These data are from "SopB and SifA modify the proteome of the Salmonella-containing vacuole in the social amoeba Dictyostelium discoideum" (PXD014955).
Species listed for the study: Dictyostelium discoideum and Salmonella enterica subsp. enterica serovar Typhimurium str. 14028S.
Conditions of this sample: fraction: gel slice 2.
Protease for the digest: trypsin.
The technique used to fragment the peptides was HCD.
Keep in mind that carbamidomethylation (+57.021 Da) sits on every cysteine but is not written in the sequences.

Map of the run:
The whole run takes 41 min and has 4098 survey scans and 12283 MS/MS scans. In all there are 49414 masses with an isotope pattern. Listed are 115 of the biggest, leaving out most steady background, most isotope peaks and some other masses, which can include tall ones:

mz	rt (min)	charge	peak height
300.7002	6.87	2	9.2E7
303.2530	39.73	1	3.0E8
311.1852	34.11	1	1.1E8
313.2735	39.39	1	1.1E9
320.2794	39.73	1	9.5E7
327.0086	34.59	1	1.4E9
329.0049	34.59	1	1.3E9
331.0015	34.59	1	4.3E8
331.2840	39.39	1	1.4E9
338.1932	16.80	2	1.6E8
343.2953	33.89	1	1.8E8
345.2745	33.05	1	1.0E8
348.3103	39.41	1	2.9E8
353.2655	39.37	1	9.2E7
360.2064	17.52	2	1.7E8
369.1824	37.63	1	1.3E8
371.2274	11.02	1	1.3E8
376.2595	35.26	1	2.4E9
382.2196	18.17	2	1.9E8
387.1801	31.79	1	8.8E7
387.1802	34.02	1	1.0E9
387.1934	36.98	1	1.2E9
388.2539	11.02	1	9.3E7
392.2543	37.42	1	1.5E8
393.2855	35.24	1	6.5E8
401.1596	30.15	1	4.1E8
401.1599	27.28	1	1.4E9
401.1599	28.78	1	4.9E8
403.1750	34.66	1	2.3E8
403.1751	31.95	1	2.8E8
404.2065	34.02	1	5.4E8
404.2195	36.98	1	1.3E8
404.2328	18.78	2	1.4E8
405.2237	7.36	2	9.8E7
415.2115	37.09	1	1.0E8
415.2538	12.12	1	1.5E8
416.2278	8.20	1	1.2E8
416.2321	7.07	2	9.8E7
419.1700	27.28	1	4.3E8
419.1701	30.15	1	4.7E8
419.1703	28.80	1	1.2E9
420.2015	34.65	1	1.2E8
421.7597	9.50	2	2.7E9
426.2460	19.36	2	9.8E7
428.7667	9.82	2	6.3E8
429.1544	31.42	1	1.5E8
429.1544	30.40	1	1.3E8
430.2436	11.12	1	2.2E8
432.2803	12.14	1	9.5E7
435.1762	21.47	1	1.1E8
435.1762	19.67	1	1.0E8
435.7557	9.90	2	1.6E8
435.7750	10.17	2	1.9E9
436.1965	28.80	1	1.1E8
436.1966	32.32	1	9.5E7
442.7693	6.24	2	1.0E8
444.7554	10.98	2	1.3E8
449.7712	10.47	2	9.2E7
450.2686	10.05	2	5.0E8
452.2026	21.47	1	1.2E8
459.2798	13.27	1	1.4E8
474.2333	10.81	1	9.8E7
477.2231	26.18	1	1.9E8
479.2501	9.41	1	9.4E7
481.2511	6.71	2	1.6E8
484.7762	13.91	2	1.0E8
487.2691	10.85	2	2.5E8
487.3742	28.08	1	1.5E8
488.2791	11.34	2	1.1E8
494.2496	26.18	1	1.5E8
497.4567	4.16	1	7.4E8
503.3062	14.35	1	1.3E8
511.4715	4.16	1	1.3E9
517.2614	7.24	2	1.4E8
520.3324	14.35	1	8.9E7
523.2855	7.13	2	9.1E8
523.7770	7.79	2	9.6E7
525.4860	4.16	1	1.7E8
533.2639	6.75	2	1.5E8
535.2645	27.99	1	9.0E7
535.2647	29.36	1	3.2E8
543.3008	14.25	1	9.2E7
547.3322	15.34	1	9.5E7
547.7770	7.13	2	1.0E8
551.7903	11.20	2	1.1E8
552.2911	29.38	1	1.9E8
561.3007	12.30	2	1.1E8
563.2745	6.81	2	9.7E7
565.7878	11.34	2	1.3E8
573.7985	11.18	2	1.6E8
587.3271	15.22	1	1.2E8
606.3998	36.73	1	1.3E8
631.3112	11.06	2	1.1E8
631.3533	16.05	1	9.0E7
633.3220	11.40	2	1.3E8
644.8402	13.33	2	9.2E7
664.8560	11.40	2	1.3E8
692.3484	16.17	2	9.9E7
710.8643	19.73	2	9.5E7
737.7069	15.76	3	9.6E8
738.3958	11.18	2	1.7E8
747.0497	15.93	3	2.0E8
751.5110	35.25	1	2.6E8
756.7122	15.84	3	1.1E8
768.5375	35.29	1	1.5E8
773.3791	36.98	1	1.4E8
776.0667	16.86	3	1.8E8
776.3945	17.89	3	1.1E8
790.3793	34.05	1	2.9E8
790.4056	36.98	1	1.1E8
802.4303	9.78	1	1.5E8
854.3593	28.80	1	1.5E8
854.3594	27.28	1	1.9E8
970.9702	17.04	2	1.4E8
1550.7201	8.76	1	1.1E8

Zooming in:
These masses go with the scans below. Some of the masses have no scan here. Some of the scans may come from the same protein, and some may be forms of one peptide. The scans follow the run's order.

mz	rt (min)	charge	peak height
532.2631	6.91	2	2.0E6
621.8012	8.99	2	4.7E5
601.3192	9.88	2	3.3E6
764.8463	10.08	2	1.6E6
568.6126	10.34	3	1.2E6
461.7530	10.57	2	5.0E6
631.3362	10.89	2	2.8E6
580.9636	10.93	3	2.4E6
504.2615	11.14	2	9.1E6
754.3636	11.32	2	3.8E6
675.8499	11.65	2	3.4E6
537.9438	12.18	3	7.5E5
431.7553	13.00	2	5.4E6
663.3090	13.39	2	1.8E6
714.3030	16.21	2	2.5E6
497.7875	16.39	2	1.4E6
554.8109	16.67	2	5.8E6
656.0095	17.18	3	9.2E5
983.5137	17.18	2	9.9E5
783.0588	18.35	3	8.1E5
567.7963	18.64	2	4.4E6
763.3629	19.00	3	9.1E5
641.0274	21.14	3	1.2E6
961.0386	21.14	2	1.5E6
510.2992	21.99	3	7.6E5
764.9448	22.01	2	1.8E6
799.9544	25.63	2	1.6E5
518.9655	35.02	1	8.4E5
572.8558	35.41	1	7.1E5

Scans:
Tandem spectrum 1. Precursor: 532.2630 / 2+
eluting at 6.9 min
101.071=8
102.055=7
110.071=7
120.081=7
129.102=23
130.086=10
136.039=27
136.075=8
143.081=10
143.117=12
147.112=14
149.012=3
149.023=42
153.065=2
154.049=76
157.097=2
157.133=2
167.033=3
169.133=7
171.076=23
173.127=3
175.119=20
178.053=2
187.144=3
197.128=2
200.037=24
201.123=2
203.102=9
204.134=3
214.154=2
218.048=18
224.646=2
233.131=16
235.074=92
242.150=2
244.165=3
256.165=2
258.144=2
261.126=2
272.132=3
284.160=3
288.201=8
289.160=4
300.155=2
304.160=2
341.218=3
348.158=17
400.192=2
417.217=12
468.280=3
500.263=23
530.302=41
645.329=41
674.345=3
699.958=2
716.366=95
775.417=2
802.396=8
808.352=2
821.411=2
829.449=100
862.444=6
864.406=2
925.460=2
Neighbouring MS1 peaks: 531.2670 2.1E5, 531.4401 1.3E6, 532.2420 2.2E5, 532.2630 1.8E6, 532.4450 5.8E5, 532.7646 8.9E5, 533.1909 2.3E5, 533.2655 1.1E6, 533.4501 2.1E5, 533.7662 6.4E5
Suggested sequence: SM(ox)IADIQNR (firm)
Marked peaks: 829.45 y7, 716.37 y6, 235.07 b2, 530.30 y4, 645.33 y5, 171.08 b2-CH4SO, 500.26 precursor-CH4SO^2, 175.12 y1, 348.16 b3, 233.13 internal-M(ox)I-CO, 417.22 y3, 101.07 imm(Q), 289.16 y2, 284.16 b3-CH4SO, 272.13 y2-NH3, 300.16 internal-IAD, 214.15 internal-IQ-CO, 242.15 internal-IQ, 400.19 y3-NH3, 261.13 internal-M(ox)I

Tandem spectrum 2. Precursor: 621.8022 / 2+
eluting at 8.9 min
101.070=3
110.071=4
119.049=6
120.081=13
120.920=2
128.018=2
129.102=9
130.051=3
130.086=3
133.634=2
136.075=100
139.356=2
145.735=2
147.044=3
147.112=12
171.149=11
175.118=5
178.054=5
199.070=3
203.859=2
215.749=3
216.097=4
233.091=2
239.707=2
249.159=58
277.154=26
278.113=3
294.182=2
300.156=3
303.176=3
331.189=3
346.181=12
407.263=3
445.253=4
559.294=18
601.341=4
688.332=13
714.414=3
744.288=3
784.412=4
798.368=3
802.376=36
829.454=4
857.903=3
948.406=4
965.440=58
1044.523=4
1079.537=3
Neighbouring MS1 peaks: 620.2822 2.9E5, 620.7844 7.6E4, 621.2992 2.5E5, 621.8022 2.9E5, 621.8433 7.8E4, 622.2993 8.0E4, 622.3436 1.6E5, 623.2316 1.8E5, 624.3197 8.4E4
Suggested sequence: YLYNENVNGR selected as M+1 (firm)
Marked peaks: 136.08 imm(Y), 965.44 y8, 249.16 a2, 802.38 y7, 277.15 b2, 559.29 y5, 688.33 y6, 346.18 y3, 175.12 y1, 948.41 y8-NH3, 445.25 y4, 278.11 internal-YN

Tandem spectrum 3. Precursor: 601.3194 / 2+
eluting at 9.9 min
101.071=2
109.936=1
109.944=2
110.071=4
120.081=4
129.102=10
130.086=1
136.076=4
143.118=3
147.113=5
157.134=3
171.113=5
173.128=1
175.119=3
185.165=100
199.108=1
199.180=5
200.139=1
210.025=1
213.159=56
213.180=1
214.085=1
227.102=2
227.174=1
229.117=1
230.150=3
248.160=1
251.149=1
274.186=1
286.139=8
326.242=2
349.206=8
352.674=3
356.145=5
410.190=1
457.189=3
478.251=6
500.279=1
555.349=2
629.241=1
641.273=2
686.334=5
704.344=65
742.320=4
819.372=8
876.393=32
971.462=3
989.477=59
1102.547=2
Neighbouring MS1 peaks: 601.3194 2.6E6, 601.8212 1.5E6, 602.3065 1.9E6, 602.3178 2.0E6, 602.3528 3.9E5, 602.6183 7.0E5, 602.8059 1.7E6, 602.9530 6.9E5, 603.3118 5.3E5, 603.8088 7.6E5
Suggested sequence: VILGDPEETTK (firm)
Marked peaks: 185.17 a2, 704.34 y6, 989.48 y9, 213.16 b2, 876.39 y8, 129.10 y1-H2O, 286.14 internal-LGD, 819.37 y7, 349.21 y3, 478.25 y4, 199.18 internal-IL-CO, 686.33 y6-H2O, 147.11 y1, 171.11 internal-LG, 356.15 internal-PEE, 143.12 internal-LG-CO, 457.19 internal-PEET, 230.15 y2-H2O, 971.46 y9-H2O, 352.67 y6^2, 227.10 internal-PE, 326.24 b3, 410.19 y7^2, 130.09 y1-NH3, 248.16 y2, 199.11 internal-PE-CO, 227.17 internal-IL

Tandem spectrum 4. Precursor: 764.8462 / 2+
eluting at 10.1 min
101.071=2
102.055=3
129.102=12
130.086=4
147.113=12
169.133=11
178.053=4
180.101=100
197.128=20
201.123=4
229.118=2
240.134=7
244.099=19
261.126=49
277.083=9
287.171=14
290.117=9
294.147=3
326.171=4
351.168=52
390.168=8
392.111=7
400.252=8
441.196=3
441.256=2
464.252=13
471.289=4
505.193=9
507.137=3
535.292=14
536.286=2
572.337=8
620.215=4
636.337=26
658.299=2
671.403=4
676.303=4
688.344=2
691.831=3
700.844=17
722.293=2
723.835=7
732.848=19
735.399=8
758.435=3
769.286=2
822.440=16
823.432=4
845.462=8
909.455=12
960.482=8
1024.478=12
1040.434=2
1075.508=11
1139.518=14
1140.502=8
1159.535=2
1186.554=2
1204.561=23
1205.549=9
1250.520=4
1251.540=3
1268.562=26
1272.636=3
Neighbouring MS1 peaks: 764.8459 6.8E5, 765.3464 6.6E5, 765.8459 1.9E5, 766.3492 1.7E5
Suggested sequence: LM(ox)EDDSSVTAIGM(ox)K (firm)
Marked peaks: 351.17 y3, 261.13 b2, 636.34 y6, 1268.56 y12, 1204.56 y12-CH4SO, 197.13 b2-CH4SO, 732.85 precursor-CH4SO^2, 822.44 y8, 1139.52 y11, 535.29 y5, 287.17 y3-CH4SO, 464.25 y4, 909.46 y9, 1024.48 y10, 147.11 y1, 129.10 y1-H2O, 505.19 b4, 277.08 internal-M(ox)E, 390.17 b3, 735.40 y7, 400.25 y4-CH4SO, 572.34 y6-CH4SO, 392.11 internal-M(ox)ED, 326.17 b3-CH4SO, 471.29 y5-CH4SO, 130.09 y1-NH3, 620.22 b5, 671.40 y7-CH4SO, 201.12 internal-VT, 758.44 y8-CH4SO, 294.15 y2, 1251.54 y12-NH3, 507.14 internal-M(ox)EDD, 102.06 imm(E), 441.20 b4-CH4SO

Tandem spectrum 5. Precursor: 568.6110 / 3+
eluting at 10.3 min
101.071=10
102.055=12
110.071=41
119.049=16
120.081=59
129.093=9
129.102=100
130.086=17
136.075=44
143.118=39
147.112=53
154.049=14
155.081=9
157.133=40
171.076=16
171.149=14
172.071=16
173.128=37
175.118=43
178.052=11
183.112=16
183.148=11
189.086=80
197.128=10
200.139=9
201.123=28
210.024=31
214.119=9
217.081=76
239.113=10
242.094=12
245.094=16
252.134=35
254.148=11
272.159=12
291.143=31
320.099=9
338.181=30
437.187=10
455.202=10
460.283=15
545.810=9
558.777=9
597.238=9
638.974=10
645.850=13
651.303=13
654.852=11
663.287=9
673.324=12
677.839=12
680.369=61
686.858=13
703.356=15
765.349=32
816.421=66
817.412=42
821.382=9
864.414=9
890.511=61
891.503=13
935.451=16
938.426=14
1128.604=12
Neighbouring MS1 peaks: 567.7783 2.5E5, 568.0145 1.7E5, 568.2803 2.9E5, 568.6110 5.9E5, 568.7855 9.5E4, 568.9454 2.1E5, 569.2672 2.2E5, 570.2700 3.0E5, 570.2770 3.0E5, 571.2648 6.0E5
Suggested sequence: SENPM(ox)HTPLGYSVVR selected as M+1 (good)
Marked peaks: 189.09 a2, 217.08 b2, 890.51 y8, 680.37 y6, 136.08 imm(Y), 175.12 y1, 110.07 imm(H), 460.28 y4, 686.86 y12^2, 102.06 imm(E), 1128.60 y10, 677.84 y12-H2O^2, 654.85 y12-CH4SO^2

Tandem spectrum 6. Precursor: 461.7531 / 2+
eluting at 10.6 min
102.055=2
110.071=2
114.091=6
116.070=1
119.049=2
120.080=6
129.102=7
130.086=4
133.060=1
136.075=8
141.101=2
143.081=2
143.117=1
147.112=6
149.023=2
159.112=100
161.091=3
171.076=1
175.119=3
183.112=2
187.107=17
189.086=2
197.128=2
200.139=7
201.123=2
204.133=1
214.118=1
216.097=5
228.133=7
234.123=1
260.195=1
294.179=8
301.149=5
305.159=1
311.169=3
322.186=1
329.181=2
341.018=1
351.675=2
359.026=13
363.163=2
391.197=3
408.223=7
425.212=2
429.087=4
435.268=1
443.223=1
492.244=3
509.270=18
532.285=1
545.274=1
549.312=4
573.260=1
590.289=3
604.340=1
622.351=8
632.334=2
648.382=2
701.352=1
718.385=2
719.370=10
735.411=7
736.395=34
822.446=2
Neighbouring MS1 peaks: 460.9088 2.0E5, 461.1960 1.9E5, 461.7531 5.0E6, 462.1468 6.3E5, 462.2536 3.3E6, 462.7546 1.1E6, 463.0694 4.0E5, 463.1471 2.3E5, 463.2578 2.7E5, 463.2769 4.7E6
Suggested sequence: SVNLTNFK (firm)
Marked peaks: 159.11 a2, 736.40 y6, 509.27 y4, 187.11 b2, 719.37 y6-NH3, 294.18 y2, 622.35 y5, 200.14 internal-NL-CO, 408.22 y3, 228.13 internal-NL, 129.10 y1-H2O, 147.11 y1, 120.08 imm(F), 216.10 internal-TN, 301.15 b3, 130.09 y1-NH3, 311.17 internal-NLT-H2O, 492.24 y4-NH3, 391.20 y3-NH3, 329.18 internal-NLT, 718.39 y6-H2O, 363.16 internal-TNF, 604.34 y5-H2O, 443.22 internal-NLTN, 214.12 internal-VN

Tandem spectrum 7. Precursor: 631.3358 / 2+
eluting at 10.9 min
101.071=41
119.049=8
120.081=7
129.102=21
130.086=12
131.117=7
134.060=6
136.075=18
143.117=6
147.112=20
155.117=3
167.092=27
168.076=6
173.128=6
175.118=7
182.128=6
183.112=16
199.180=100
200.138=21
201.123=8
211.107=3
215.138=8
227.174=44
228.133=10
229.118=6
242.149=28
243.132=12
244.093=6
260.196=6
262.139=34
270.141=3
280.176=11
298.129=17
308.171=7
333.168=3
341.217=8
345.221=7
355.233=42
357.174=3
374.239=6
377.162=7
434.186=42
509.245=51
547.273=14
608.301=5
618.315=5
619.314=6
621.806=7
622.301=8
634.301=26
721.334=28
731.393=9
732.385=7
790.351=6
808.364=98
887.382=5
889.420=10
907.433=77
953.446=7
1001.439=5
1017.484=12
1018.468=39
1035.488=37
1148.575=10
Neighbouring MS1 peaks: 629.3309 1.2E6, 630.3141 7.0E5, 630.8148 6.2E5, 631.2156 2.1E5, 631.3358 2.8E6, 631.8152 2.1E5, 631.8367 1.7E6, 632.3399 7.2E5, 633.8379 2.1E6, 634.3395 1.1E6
Suggested sequence: ILQVSSSIGDDK (firm)
Marked peaks: 199.18 a2, 808.36 y8, 907.43 y9, 509.25 y10-H2O^2, 227.17 b2, 434.19 y4, 355.23 b3, 101.07 imm(Q), 1018.47 y10-NH3, 1035.49 y10, 262.14 y2, 242.15 internal-LQ, 721.33 y7, 634.30 y6, 129.10 y1-H2O, 200.14 internal-QV-CO, 147.11 y1, 183.11 internal-SI-H2O, 547.27 y5, 130.09 y1-NH3, 1017.48 y10-H2O, 228.13 internal-QV, 889.42 y9-H2O, 1148.58 y11, 341.22 internal-LQV, 201.12 internal-SI, 377.16 y3, 790.35 y8-H2O, 173.13 internal-SI-CO

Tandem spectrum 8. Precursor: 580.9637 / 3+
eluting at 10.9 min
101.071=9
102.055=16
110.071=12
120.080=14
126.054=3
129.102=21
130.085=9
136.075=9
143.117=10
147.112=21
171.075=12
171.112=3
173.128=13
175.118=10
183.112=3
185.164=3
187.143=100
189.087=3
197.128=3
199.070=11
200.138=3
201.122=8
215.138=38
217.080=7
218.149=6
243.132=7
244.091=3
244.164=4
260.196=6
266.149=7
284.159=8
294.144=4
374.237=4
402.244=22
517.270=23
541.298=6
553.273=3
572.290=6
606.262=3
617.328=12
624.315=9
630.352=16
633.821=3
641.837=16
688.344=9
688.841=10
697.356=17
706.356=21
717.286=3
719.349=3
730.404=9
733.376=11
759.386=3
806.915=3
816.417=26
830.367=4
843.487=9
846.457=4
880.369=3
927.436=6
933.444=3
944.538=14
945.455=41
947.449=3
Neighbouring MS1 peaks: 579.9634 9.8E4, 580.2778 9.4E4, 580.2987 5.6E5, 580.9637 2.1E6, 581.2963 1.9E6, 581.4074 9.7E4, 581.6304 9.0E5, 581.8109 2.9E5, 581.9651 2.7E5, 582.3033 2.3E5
Suggested sequence: ESIESNHTLLNENIK (firm)
Marked peaks: 706.36 y12^2, 147.11 y1, 129.10 y1-H2O, 697.36 y12-H2O^2, 641.84 y11^2, 102.06 a1, 944.54 y8, 110.07 imm(H), 617.33 y5, 199.07 b2-H2O, 130.09 y1-NH3, 843.49 y7, 730.40 y6, 217.08 b2, 260.20 y2, 541.30 y9^2, 374.24 y3, 189.09 a2, 880.37 b8-H2O

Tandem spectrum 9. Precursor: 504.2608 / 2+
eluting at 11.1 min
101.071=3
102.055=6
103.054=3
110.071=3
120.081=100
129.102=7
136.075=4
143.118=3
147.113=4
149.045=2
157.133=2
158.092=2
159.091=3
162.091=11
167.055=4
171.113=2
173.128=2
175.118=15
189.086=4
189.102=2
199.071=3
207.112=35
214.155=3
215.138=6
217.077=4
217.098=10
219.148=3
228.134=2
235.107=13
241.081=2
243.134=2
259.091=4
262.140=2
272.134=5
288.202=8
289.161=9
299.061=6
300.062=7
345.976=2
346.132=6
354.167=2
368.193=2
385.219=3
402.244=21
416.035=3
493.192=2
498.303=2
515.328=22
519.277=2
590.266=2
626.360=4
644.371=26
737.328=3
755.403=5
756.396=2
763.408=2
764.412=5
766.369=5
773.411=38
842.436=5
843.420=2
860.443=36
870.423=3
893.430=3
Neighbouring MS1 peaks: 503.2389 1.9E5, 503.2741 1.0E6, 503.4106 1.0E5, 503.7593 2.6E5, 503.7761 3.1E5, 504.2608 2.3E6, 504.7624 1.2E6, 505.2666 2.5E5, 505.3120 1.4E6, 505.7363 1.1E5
Suggested sequence: FSEEILNR (firm)
Marked peaks: 120.08 imm(F), 773.41 y6, 860.44 y7, 207.11 a2, 644.37 y5, 515.33 y4, 402.24 y3, 175.12 y1, 235.11 b2, 217.10 b2-H2O, 289.16 y2, 102.06 imm(E), 215.14 internal-EI-CO, 842.44 y7-H2O, 272.13 y2-NH3, 755.40 y6-H2O, 259.09 internal-EE, 626.36 y5-H2O, 385.22 y3-NH3, 243.13 internal-EI, 493.19 b4, 158.09 y1-NH3, 843.42 y7-NH3, 498.30 y4-NH3, 228.13 internal-LN, 241.08 internal-EE-H2O

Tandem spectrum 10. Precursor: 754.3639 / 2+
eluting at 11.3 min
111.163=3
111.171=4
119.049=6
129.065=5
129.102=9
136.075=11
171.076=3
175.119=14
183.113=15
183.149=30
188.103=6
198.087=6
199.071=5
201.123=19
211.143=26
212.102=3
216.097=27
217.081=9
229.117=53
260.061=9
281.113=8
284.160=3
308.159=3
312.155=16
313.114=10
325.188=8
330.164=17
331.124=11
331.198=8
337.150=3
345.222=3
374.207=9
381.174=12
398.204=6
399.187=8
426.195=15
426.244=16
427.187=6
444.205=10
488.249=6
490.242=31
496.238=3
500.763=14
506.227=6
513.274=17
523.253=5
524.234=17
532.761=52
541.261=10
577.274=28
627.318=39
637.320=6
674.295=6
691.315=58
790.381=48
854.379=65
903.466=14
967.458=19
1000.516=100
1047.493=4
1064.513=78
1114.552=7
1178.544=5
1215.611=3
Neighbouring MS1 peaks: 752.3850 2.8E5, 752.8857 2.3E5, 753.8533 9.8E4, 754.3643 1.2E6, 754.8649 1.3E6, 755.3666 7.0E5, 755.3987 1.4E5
Suggested sequence: IDTNPLYNSPAM(ox)R (firm)
Marked peaks: 1000.52 y9-CH4SO, 1064.51 y9, 854.38 y7, 691.32 y6, 229.12 b2, 532.76 y9^2, 790.38 y7-CH4SO, 627.32 y6-CH4SO, 490.24 y4, 183.15 internal-PL-CO, 577.27 y5, 216.10 internal-TN, 211.14 internal-PL, 201.12 a2, 967.46 y8, 524.23 b5-NH3, 330.16 b3, 513.27 y5-CH4SO, 312.16 b3-H2O, 426.24 y4-CH4SO, 426.20 b4-H2O, 500.76 y9-CH4SO^2, 175.12 y1, 903.47 y8-CH4SO, 331.12 internal-DTN, 136.08 imm(Y), 313.11 internal-DTN-H2O, 541.26 b5, 444.21 b4, 217.08 internal-DT, 374.21 internal-PLY, 325.19 internal-NPL, 1114.55 y10-CH4SO, 188.10 internal-TN-CO, 674.30 y6-NH3, 488.25 internal-NPLY, 637.32 b6-NH3, 198.09 internal-TN-H2O, 199.07 internal-DT-H2O, 523.25 b5-H2O, 1047.49 y9-NH3, 212.10 internal-NP, 1215.61 y11-CH4SO

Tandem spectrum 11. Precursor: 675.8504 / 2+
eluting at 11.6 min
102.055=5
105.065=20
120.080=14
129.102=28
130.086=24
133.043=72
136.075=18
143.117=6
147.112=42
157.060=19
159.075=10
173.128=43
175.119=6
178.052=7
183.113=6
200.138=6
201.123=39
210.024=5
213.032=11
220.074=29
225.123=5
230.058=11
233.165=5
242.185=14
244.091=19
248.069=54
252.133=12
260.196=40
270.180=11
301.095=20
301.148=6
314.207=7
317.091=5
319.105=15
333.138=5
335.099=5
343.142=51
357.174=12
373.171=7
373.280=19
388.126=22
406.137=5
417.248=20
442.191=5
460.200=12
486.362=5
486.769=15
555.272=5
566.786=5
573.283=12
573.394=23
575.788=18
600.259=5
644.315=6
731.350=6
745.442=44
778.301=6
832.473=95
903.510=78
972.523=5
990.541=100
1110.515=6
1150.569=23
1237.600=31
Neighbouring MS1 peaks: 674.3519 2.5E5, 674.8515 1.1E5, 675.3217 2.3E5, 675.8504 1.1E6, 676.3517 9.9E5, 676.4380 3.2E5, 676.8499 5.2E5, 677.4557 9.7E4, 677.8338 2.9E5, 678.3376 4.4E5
Suggested sequence: ISCSASGDSLILK (firm)
Marked peaks: 990.54 y10, 832.47 y8, 903.51 y9, 133.04 imm(C(cam)), 248.07 internal-SC, 343.14 b3-H2O, 745.44 y7, 173.13 a2, 147.11 y1, 260.20 y2, 201.12 b2, 1237.60 y12, 220.07 internal-SC-CO, 129.10 y1-H2O, 130.09 y1-NH3, 1150.57 y11, 573.39 y5, 301.10 internal-CSA-H2O, 373.28 y3, 575.79 y11^2, 486.77 y10-H2O^2, 319.11 internal-CSA, 242.19 y2-H2O, 230.06 internal-SC-H2O, 159.08 internal-SA, 314.21 internal-SLI, 373.17 internal-GDSL, 183.11 b2-H2O, 778.30 b8, 406.14 internal-SCSA, 486.36 y4, 317.09 internal-SCS-H2O, 335.10 internal-SCS, 972.52 y10-H2O, 566.79 y11-H2O^2

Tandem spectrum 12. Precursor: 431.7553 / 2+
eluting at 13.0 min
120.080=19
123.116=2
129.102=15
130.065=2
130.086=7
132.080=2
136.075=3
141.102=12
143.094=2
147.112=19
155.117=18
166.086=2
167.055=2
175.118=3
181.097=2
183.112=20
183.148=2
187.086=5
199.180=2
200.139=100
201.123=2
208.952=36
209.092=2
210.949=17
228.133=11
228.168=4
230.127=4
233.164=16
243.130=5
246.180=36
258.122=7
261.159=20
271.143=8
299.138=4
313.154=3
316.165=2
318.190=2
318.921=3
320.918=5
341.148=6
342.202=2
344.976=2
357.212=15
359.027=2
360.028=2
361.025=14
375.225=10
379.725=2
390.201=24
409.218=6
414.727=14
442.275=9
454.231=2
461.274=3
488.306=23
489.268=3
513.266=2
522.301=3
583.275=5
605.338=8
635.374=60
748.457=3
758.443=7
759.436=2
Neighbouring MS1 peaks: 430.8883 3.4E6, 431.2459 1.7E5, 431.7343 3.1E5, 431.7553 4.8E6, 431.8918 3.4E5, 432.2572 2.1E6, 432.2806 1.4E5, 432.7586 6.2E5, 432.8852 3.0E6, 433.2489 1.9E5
Suggested sequence: NIFLEVK (firm)
Marked peaks: 200.14 a2, 635.37 y5, 246.18 y2, 390.20 internal-FLE, 488.31 y4, 261.16 internal-IF, 147.11 y1, 120.08 imm(F), 233.16 internal-IF-CO, 357.21 y3-H2O, 129.10 y1-H2O, 228.13 b2, 375.23 y3, 130.09 y1-NH3, 228.17 y2-H2O, 489.27 internal-FLEV, 748.46 y6, 342.20 internal-LEV, 318.19 y5^2

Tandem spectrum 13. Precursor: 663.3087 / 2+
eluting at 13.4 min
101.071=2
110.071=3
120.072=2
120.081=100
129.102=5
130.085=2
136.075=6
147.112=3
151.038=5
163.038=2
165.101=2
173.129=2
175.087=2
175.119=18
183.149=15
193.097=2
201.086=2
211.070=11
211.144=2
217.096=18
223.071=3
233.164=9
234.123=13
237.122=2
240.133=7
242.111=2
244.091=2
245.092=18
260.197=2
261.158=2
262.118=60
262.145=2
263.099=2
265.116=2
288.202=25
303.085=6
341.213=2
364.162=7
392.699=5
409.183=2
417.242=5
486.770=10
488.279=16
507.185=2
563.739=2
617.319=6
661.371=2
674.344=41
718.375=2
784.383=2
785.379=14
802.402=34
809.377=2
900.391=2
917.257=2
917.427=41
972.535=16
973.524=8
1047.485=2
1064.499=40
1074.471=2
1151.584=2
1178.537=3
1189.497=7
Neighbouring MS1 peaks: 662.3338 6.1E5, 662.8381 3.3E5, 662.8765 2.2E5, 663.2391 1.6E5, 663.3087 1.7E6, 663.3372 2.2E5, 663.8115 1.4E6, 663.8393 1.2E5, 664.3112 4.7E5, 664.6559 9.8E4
Suggested sequence: FNFDQGEAEIR (firm)
Marked peaks: 120.08 imm(F), 262.12 b2, 674.34 y6, 917.43 y8, 1064.50 y9, 802.40 y7, 288.20 y2, 245.09 b2-NH3, 175.12 y1, 488.28 y4, 785.38 y7-NH3, 234.12 a2, 617.32 y5, 392.70 y7-H2O^2, 417.24 y3, 1178.54 y10, 409.18 b3, 507.19 b4-NH3, 263.10 internal-FD, 244.09 internal-DQ, 784.38 y7-H2O, 900.39 y8-NH3, 201.09 internal-EA, 101.07 imm(Q)

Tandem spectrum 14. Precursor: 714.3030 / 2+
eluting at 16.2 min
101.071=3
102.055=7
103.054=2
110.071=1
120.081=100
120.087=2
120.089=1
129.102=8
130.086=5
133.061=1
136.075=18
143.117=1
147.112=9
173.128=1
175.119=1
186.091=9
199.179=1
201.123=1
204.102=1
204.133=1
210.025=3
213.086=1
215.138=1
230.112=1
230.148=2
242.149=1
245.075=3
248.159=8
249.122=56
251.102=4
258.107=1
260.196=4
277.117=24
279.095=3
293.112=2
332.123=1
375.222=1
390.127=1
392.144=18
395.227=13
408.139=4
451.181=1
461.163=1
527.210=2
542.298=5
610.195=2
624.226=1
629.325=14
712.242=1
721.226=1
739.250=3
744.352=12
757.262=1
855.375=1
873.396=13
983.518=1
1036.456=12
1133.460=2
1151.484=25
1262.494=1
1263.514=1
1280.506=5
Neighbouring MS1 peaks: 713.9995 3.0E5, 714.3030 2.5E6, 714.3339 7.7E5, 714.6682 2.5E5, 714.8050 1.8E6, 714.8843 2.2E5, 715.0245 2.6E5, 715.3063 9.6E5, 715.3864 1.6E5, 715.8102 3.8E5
Suggested sequence: FEDYEDSFFTK (firm)
Marked peaks: 120.08 imm(F), 249.12 a2, 1151.48 y9, 277.12 b2, 136.08 imm(Y), 392.14 b3, 629.33 y5, 873.40 y7, 395.23 y3, 744.35 y6, 1036.46 y8, 147.11 y1, 248.16 y2, 129.10 y1-H2O, 102.06 imm(E), 542.30 y4, 130.09 y1-NH3, 251.10 internal-DY-CO, 408.14 internal-EDY, 279.10 internal-DY, 245.08 internal-ED, 230.15 y2-H2O, 293.11 internal-YE, 390.13 internal-EDY-H2O

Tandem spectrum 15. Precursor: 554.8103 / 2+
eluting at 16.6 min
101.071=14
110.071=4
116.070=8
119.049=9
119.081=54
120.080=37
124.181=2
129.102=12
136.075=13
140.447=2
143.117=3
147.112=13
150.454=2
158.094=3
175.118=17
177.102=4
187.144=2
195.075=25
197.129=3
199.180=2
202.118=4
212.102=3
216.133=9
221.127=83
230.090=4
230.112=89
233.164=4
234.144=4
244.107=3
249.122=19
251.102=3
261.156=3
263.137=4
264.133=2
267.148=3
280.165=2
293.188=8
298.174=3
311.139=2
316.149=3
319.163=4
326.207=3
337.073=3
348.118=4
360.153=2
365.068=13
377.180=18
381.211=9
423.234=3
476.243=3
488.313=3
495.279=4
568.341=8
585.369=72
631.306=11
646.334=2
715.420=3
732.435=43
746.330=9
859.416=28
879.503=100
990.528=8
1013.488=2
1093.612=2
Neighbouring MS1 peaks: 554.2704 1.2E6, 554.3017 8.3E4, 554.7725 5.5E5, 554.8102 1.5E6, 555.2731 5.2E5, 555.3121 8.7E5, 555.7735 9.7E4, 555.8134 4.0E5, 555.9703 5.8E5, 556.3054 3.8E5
Suggested sequence: TQFFPSIIR (firm)
Marked peaks: 879.50 y7, 230.11 b2, 585.37 y5, 732.44 y6, 120.08 imm(F), 377.18 b3, 175.12 y1, 101.07 imm(Q), 990.53 y8-NH3, 568.34 y5-NH3, 293.19 y5^2, 495.28 y8-H2O^2, 202.12 a2, 212.10 b2-H2O, 158.09 y1-NH3, 488.31 y4, 298.17 internal-PSI, 360.15 b3-NH3, 280.17 internal-PSI-H2O
Probable second peptide in the scan: TFLDSYFSK, 2+, precursor 554.27. Ions: 147.11 y1, 234.14 y2, 249.12 b2, 381.21 y3, 631.31 y5, 746.33 y6, 859.42 y7

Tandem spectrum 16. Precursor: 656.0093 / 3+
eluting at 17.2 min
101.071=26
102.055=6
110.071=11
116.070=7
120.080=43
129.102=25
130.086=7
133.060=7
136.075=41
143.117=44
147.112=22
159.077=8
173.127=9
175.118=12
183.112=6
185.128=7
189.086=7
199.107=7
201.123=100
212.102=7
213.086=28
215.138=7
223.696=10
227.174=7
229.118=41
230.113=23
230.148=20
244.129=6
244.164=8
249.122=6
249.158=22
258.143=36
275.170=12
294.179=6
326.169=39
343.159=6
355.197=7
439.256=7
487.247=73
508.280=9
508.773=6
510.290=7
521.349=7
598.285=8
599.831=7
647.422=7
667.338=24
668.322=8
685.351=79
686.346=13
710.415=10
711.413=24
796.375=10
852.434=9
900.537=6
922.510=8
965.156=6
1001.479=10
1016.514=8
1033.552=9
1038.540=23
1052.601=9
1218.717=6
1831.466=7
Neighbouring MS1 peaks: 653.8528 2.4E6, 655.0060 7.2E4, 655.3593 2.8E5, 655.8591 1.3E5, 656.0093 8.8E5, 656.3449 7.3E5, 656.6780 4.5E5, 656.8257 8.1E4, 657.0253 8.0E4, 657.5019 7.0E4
Suggested sequence: DLNPDIIAISTQPTPDQK (firm)
Marked peaks: 201.12 a2, 685.35 y6, 487.25 y4, 229.12 b2, 326.17 internal-PDI, 258.14 y2-NH3, 213.09 internal-PD, 101.07 imm(Q), 129.10 y1-H2O, 667.34 y6-H2O, 230.11 internal-TQ, 147.11 y1, 275.17 y2, 796.38 y7-NH3, 1001.48 y9, 852.43 b8, 668.32 b6, 130.09 y1-NH3, 185.13 internal-IA, 189.09 internal-ST, 199.11 internal-PT, 212.10 internal-NP, 227.17 internal-II, 439.26 internal-PDII, 510.29 internal-PDIIA, 343.16 b3, 244.13 y4^2

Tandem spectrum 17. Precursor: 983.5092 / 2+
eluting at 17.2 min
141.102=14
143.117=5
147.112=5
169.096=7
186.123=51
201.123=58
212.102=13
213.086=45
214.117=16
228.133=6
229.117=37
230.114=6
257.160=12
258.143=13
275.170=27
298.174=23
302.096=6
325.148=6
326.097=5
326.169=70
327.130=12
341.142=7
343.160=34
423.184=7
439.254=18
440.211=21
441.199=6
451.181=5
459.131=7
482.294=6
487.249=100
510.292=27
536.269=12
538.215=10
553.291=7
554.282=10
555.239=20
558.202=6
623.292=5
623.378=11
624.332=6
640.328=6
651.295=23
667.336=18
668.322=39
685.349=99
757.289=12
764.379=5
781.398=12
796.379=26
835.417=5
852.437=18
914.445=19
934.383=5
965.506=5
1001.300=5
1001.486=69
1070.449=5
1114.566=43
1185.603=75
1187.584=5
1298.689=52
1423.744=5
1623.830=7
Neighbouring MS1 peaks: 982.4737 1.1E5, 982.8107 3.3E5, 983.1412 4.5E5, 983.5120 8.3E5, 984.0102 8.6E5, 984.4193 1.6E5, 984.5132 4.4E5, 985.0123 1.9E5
Same neutral mass as scan 16, at another charge and at about the same time. The peaks in common include scan 16's b3, b6, b8, y1, y2, y4, y6 and y9.
Suggested sequence: DLNPDIIAISTQPTPDQK (firm)
Marked peaks: 487.25 y4, 685.35 y6, 1185.60 y11, 326.17 internal-PDI, 1001.49 y9, 201.12 a2, 1298.69 y12, 213.09 internal-PD, 1114.57 y10, 668.32 b6, 229.12 b2, 343.16 b3, 510.29 internal-PDIIA, 275.17 y2, 796.38 y7-NH3, 651.30 b6-NH3, 440.21 b4, 555.24 b5, 439.25 internal-PDII, 852.44 b8, 667.34 y6-H2O, 212.10 internal-NP, 258.14 y2-NH3, 327.13 internal-NPD, 257.16 y2-H2O, 781.40 b7, 538.22 b5-NH3, 423.18 b4-NH3, 341.14 internal-PDQ, 640.33 a6, 230.11 internal-TQ, 325.15 b3-H2O, 228.13 internal-LN, 835.42 b8-NH3, 764.38 b7-NH3, 147.11 y1

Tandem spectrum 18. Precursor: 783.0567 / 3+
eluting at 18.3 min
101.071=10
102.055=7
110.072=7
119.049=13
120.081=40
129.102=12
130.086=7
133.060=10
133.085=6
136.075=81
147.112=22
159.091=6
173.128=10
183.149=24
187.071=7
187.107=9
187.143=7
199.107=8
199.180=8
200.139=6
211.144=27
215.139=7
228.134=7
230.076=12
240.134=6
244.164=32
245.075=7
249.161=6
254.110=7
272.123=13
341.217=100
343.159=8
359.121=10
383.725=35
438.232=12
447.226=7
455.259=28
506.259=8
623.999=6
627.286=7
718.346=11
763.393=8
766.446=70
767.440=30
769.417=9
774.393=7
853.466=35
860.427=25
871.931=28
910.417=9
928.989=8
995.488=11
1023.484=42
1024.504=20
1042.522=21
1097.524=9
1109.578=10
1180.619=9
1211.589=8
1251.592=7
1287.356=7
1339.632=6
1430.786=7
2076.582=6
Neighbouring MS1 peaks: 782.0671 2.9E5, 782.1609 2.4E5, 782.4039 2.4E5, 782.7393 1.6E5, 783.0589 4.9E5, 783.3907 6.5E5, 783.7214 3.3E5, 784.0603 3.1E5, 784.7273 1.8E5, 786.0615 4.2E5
Suggested sequence: IPLFQTCYINDESPTINPPK (firm)
Marked peaks: 341.22 y3, 136.08 imm(Y), 766.45 y7, 1023.48 b8, 120.08 imm(F), 853.47 y8, 383.73 y7^2, 244.16 y2, 455.26 y4, 211.14 b2, 860.43 b7, 183.15 a2, 147.11 y1, 230.08 internal-ND, 129.10 y1-H2O, 438.23 y4-NH3, 359.12 internal-NDE, 101.07 imm(Q), 1211.59 y11, 343.16 internal-IND, 199.11 internal-PT, 187.14 internal-TI-CO, 102.06 imm(E), 228.13 y4^2, 215.14 internal-TI, 130.09 y1-NH3, 245.08 internal-DE

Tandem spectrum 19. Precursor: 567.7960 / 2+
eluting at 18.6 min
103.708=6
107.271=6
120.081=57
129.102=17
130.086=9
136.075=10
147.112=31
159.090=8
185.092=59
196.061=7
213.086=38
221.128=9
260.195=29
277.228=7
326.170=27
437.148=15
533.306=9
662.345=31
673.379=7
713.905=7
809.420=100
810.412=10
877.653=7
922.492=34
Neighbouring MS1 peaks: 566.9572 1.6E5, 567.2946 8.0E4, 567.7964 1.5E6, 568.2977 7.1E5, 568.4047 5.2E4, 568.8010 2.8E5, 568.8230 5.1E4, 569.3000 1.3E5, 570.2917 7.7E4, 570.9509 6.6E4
Suggested sequence: DPLFECILK (firm)
Marked peaks: 809.42 y6, 185.09 a2, 120.08 imm(F), 213.09 b2, 922.49 y7, 147.11 y1, 662.35 y5, 260.20 y2, 326.17 b3, 129.10 y1-H2O, 437.15 internal-FEC, 533.31 y4, 130.09 y1-NH3

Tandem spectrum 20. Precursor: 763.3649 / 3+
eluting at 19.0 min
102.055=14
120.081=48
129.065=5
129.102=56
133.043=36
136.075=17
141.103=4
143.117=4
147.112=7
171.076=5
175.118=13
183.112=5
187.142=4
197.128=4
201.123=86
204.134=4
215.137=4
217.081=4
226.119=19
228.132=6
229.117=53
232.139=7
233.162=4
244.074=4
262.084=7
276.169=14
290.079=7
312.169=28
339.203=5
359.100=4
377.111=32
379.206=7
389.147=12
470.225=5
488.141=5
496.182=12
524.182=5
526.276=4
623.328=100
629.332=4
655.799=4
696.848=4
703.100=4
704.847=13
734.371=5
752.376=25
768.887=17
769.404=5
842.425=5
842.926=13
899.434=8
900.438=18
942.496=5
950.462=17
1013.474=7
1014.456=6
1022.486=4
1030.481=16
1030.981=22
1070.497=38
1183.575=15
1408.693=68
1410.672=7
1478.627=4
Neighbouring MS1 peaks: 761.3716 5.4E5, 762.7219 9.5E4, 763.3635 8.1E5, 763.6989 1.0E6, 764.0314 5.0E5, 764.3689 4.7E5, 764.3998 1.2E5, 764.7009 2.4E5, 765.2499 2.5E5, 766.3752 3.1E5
Suggested sequence: VECTDFKPQIGNFEPFFGR (firm)
Marked peaks: 623.33 y5, 201.12 a2, 1408.69 y12, 229.12 b2, 120.08 imm(F), 1070.50 y9, 133.04 imm(C(cam)), 377.11 internal-CTD, 312.17 y5^2, 752.38 y6, 1030.98 y17^2+i, 226.12 internal-PQ, 768.89 y13^2, 950.46 y16^2, 1030.48 y17^2, 1183.58 y10, 102.06 imm(E), 276.17 internal-FK, 704.85 y12^2, 175.12 y1, 389.15 b3, 899.43 y7, 262.08 internal-CT, 232.14 y2, 379.21 y3, 1013.47 y8, 290.08 internal-EC, 842.43 y14^2, 339.20 internal-PQI, 734.37 y6-H2O, 217.08 internal-TD, 359.10 internal-CTD-H2O, 244.07 internal-CT-H2O, 526.28 y4

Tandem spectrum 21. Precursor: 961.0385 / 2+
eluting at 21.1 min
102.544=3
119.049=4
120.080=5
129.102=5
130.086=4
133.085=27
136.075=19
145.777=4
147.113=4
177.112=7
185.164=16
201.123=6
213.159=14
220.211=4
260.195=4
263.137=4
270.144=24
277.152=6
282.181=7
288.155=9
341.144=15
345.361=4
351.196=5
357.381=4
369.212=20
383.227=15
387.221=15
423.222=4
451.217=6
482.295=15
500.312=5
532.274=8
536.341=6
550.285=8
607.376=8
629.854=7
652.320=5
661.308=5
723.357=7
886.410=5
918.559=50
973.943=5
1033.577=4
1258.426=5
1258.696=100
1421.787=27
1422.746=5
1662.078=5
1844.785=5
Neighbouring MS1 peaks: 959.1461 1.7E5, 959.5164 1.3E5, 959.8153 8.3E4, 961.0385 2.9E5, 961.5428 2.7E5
Suggested sequence: VISSLYPQDPTLAYLLK (firm)
Marked peaks: 1258.70 y11, 918.56 y8, 270.14 internal-ISS-H2O, 369.21 b4-H2O, 136.08 imm(Y), 185.16 a2, 341.14 internal-PQD, 482.30 b5-H2O, 387.22 b4, 383.23 internal-PTLA, 213.16 b2, 288.16 internal-ISS, 607.38 y5, 629.85 y11^2, 282.18 b3-H2O, 277.15 internal-LY, 451.22 internal-SSLY, 536.34 y4, 201.12 internal-IS, 129.10 y1-H2O, 500.31 b5, 1033.58 y9, 260.20 y2, 147.11 y1, 130.09 y1-NH3

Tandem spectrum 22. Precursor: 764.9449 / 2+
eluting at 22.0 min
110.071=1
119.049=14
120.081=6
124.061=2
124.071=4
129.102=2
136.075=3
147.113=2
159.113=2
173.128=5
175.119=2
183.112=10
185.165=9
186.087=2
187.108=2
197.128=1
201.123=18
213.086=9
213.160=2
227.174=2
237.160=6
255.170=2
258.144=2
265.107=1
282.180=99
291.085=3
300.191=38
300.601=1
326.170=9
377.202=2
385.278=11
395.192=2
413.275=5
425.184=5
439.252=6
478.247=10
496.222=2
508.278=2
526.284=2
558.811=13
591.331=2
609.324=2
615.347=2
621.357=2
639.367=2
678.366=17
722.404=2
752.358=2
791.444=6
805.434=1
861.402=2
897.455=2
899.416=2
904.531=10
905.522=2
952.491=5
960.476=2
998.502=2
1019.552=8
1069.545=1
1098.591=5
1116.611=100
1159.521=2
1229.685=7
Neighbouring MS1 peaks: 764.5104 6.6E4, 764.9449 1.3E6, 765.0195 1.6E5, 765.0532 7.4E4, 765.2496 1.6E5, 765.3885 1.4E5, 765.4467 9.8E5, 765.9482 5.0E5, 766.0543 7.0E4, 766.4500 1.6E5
Suggested sequence: ISVIPDLLSLTTEK (firm)
Marked peaks: 1116.61 y10, 282.18 b3-H2O, 300.19 b3, 201.12 b2, 678.37 y6, 558.81 y10^2, 385.28 a4, 478.25 y4, 904.53 y8, 183.11 b2-H2O, 326.17 internal-IPD, 185.17 internal-VI-CO, 213.09 internal-PD, 1019.55 y9, 1229.69 y11, 791.44 y7, 439.25 internal-IPDL, 173.13 a2, 1098.59 y10-H2O, 413.28 b4, 615.35 y11^2, 591.33 y5, 526.28 internal-PDLLS, 147.11 y1, 187.11 internal-SV, 129.10 y1-H2O, 213.16 internal-VI, 639.37 internal-PDLLSL, 377.20 y3, 159.11 internal-SV-CO, 227.17 internal-LL, 258.14 y2-H2O

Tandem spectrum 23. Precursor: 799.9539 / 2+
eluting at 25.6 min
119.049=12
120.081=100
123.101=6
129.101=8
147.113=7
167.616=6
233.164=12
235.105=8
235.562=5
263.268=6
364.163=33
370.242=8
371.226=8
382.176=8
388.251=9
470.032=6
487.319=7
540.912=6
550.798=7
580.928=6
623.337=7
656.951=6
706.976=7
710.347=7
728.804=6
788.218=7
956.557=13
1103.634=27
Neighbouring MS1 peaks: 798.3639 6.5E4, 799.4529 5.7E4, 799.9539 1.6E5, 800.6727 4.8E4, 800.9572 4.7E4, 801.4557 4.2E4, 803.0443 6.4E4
Suggested sequence: FSFLFDQLLVQLK selected as M+1 (firm)
Marked peaks: 120.08 imm(F), 364.16 b3-H2O, 1103.63 y9, 388.25 y3, 129.10 y1-H2O, 235.11 b2, 371.23 y3-NH3, 370.24 y3-H2O, 382.18 b3, 487.32 y4, 147.11 y1

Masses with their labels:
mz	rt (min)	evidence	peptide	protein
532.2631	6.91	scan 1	SM(ox)IADIQNR	zizB
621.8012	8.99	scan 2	YLYNENVNGR selected as M+1	zizB
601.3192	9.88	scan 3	VILGDPEETTK	zizB
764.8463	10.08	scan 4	LM(ox)EDDSSVTAIGM(ox)K	zizB
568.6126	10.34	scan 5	SENPM(ox)HTPLGYSVVR selected as M+1	zizB
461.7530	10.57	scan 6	SVNLTNFK	zizB
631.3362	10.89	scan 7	ILQVSSSIGDDK	zizB
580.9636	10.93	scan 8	ESIESNHTLLNENIK	zizB
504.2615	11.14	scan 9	FSEEILNR	zizB
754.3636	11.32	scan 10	IDTNPLYNSPAM(ox)R	zizB
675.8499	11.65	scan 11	ISCSASGDSLILK	zizB
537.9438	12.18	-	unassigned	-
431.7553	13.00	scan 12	NIFLEVK	zizB
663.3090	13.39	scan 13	FNFDQGEAEIR	zizB
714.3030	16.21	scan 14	FEDYEDSFFTK	zizB
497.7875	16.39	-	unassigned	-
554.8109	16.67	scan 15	TQFFPSIIR	zizB
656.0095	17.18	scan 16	DLNPDIIAISTQPTPDQK	zizB
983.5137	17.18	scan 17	DLNPDIIAISTQPTPDQK	zizB
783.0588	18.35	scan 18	IPLFQTCYINDESPTINPPK	zizB
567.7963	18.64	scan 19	DPLFECILK	zizB
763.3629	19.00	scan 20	VECTDFKPQIGNFEPFFGR	zizB
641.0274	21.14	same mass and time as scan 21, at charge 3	VISSLYPQDPTLAYLLK	zizB
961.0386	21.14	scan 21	VISSLYPQDPTLAYLLK	zizB
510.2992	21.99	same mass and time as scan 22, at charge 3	ISVIPDLLSLTTEK	zizB
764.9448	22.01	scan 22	ISVIPDLLSLTTEK	zizB
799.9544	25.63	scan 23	FSFLFDQLLVQLK selected as M+1	zizB
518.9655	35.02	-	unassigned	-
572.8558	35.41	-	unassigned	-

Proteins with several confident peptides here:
- Scans 1, 2, 3, 4, 5, 6, 7, 8, 9, 10, 11, 12, 13, 14, 15, 16, 17, 18, 19, 20, 21, 22 and 23: 22 peptides of DOCK family protein (zizB, Q54CA8). These scans cover residues 102-112, 121-134, 212-229, 240-259, 274-292, 374-384, 430-440, 470-500, 537-549, 647-654, 662-682, 743-757, 816-847, 858-866, 1023-1031, 1044-1064 and 1193-1205 of its 2147 residues.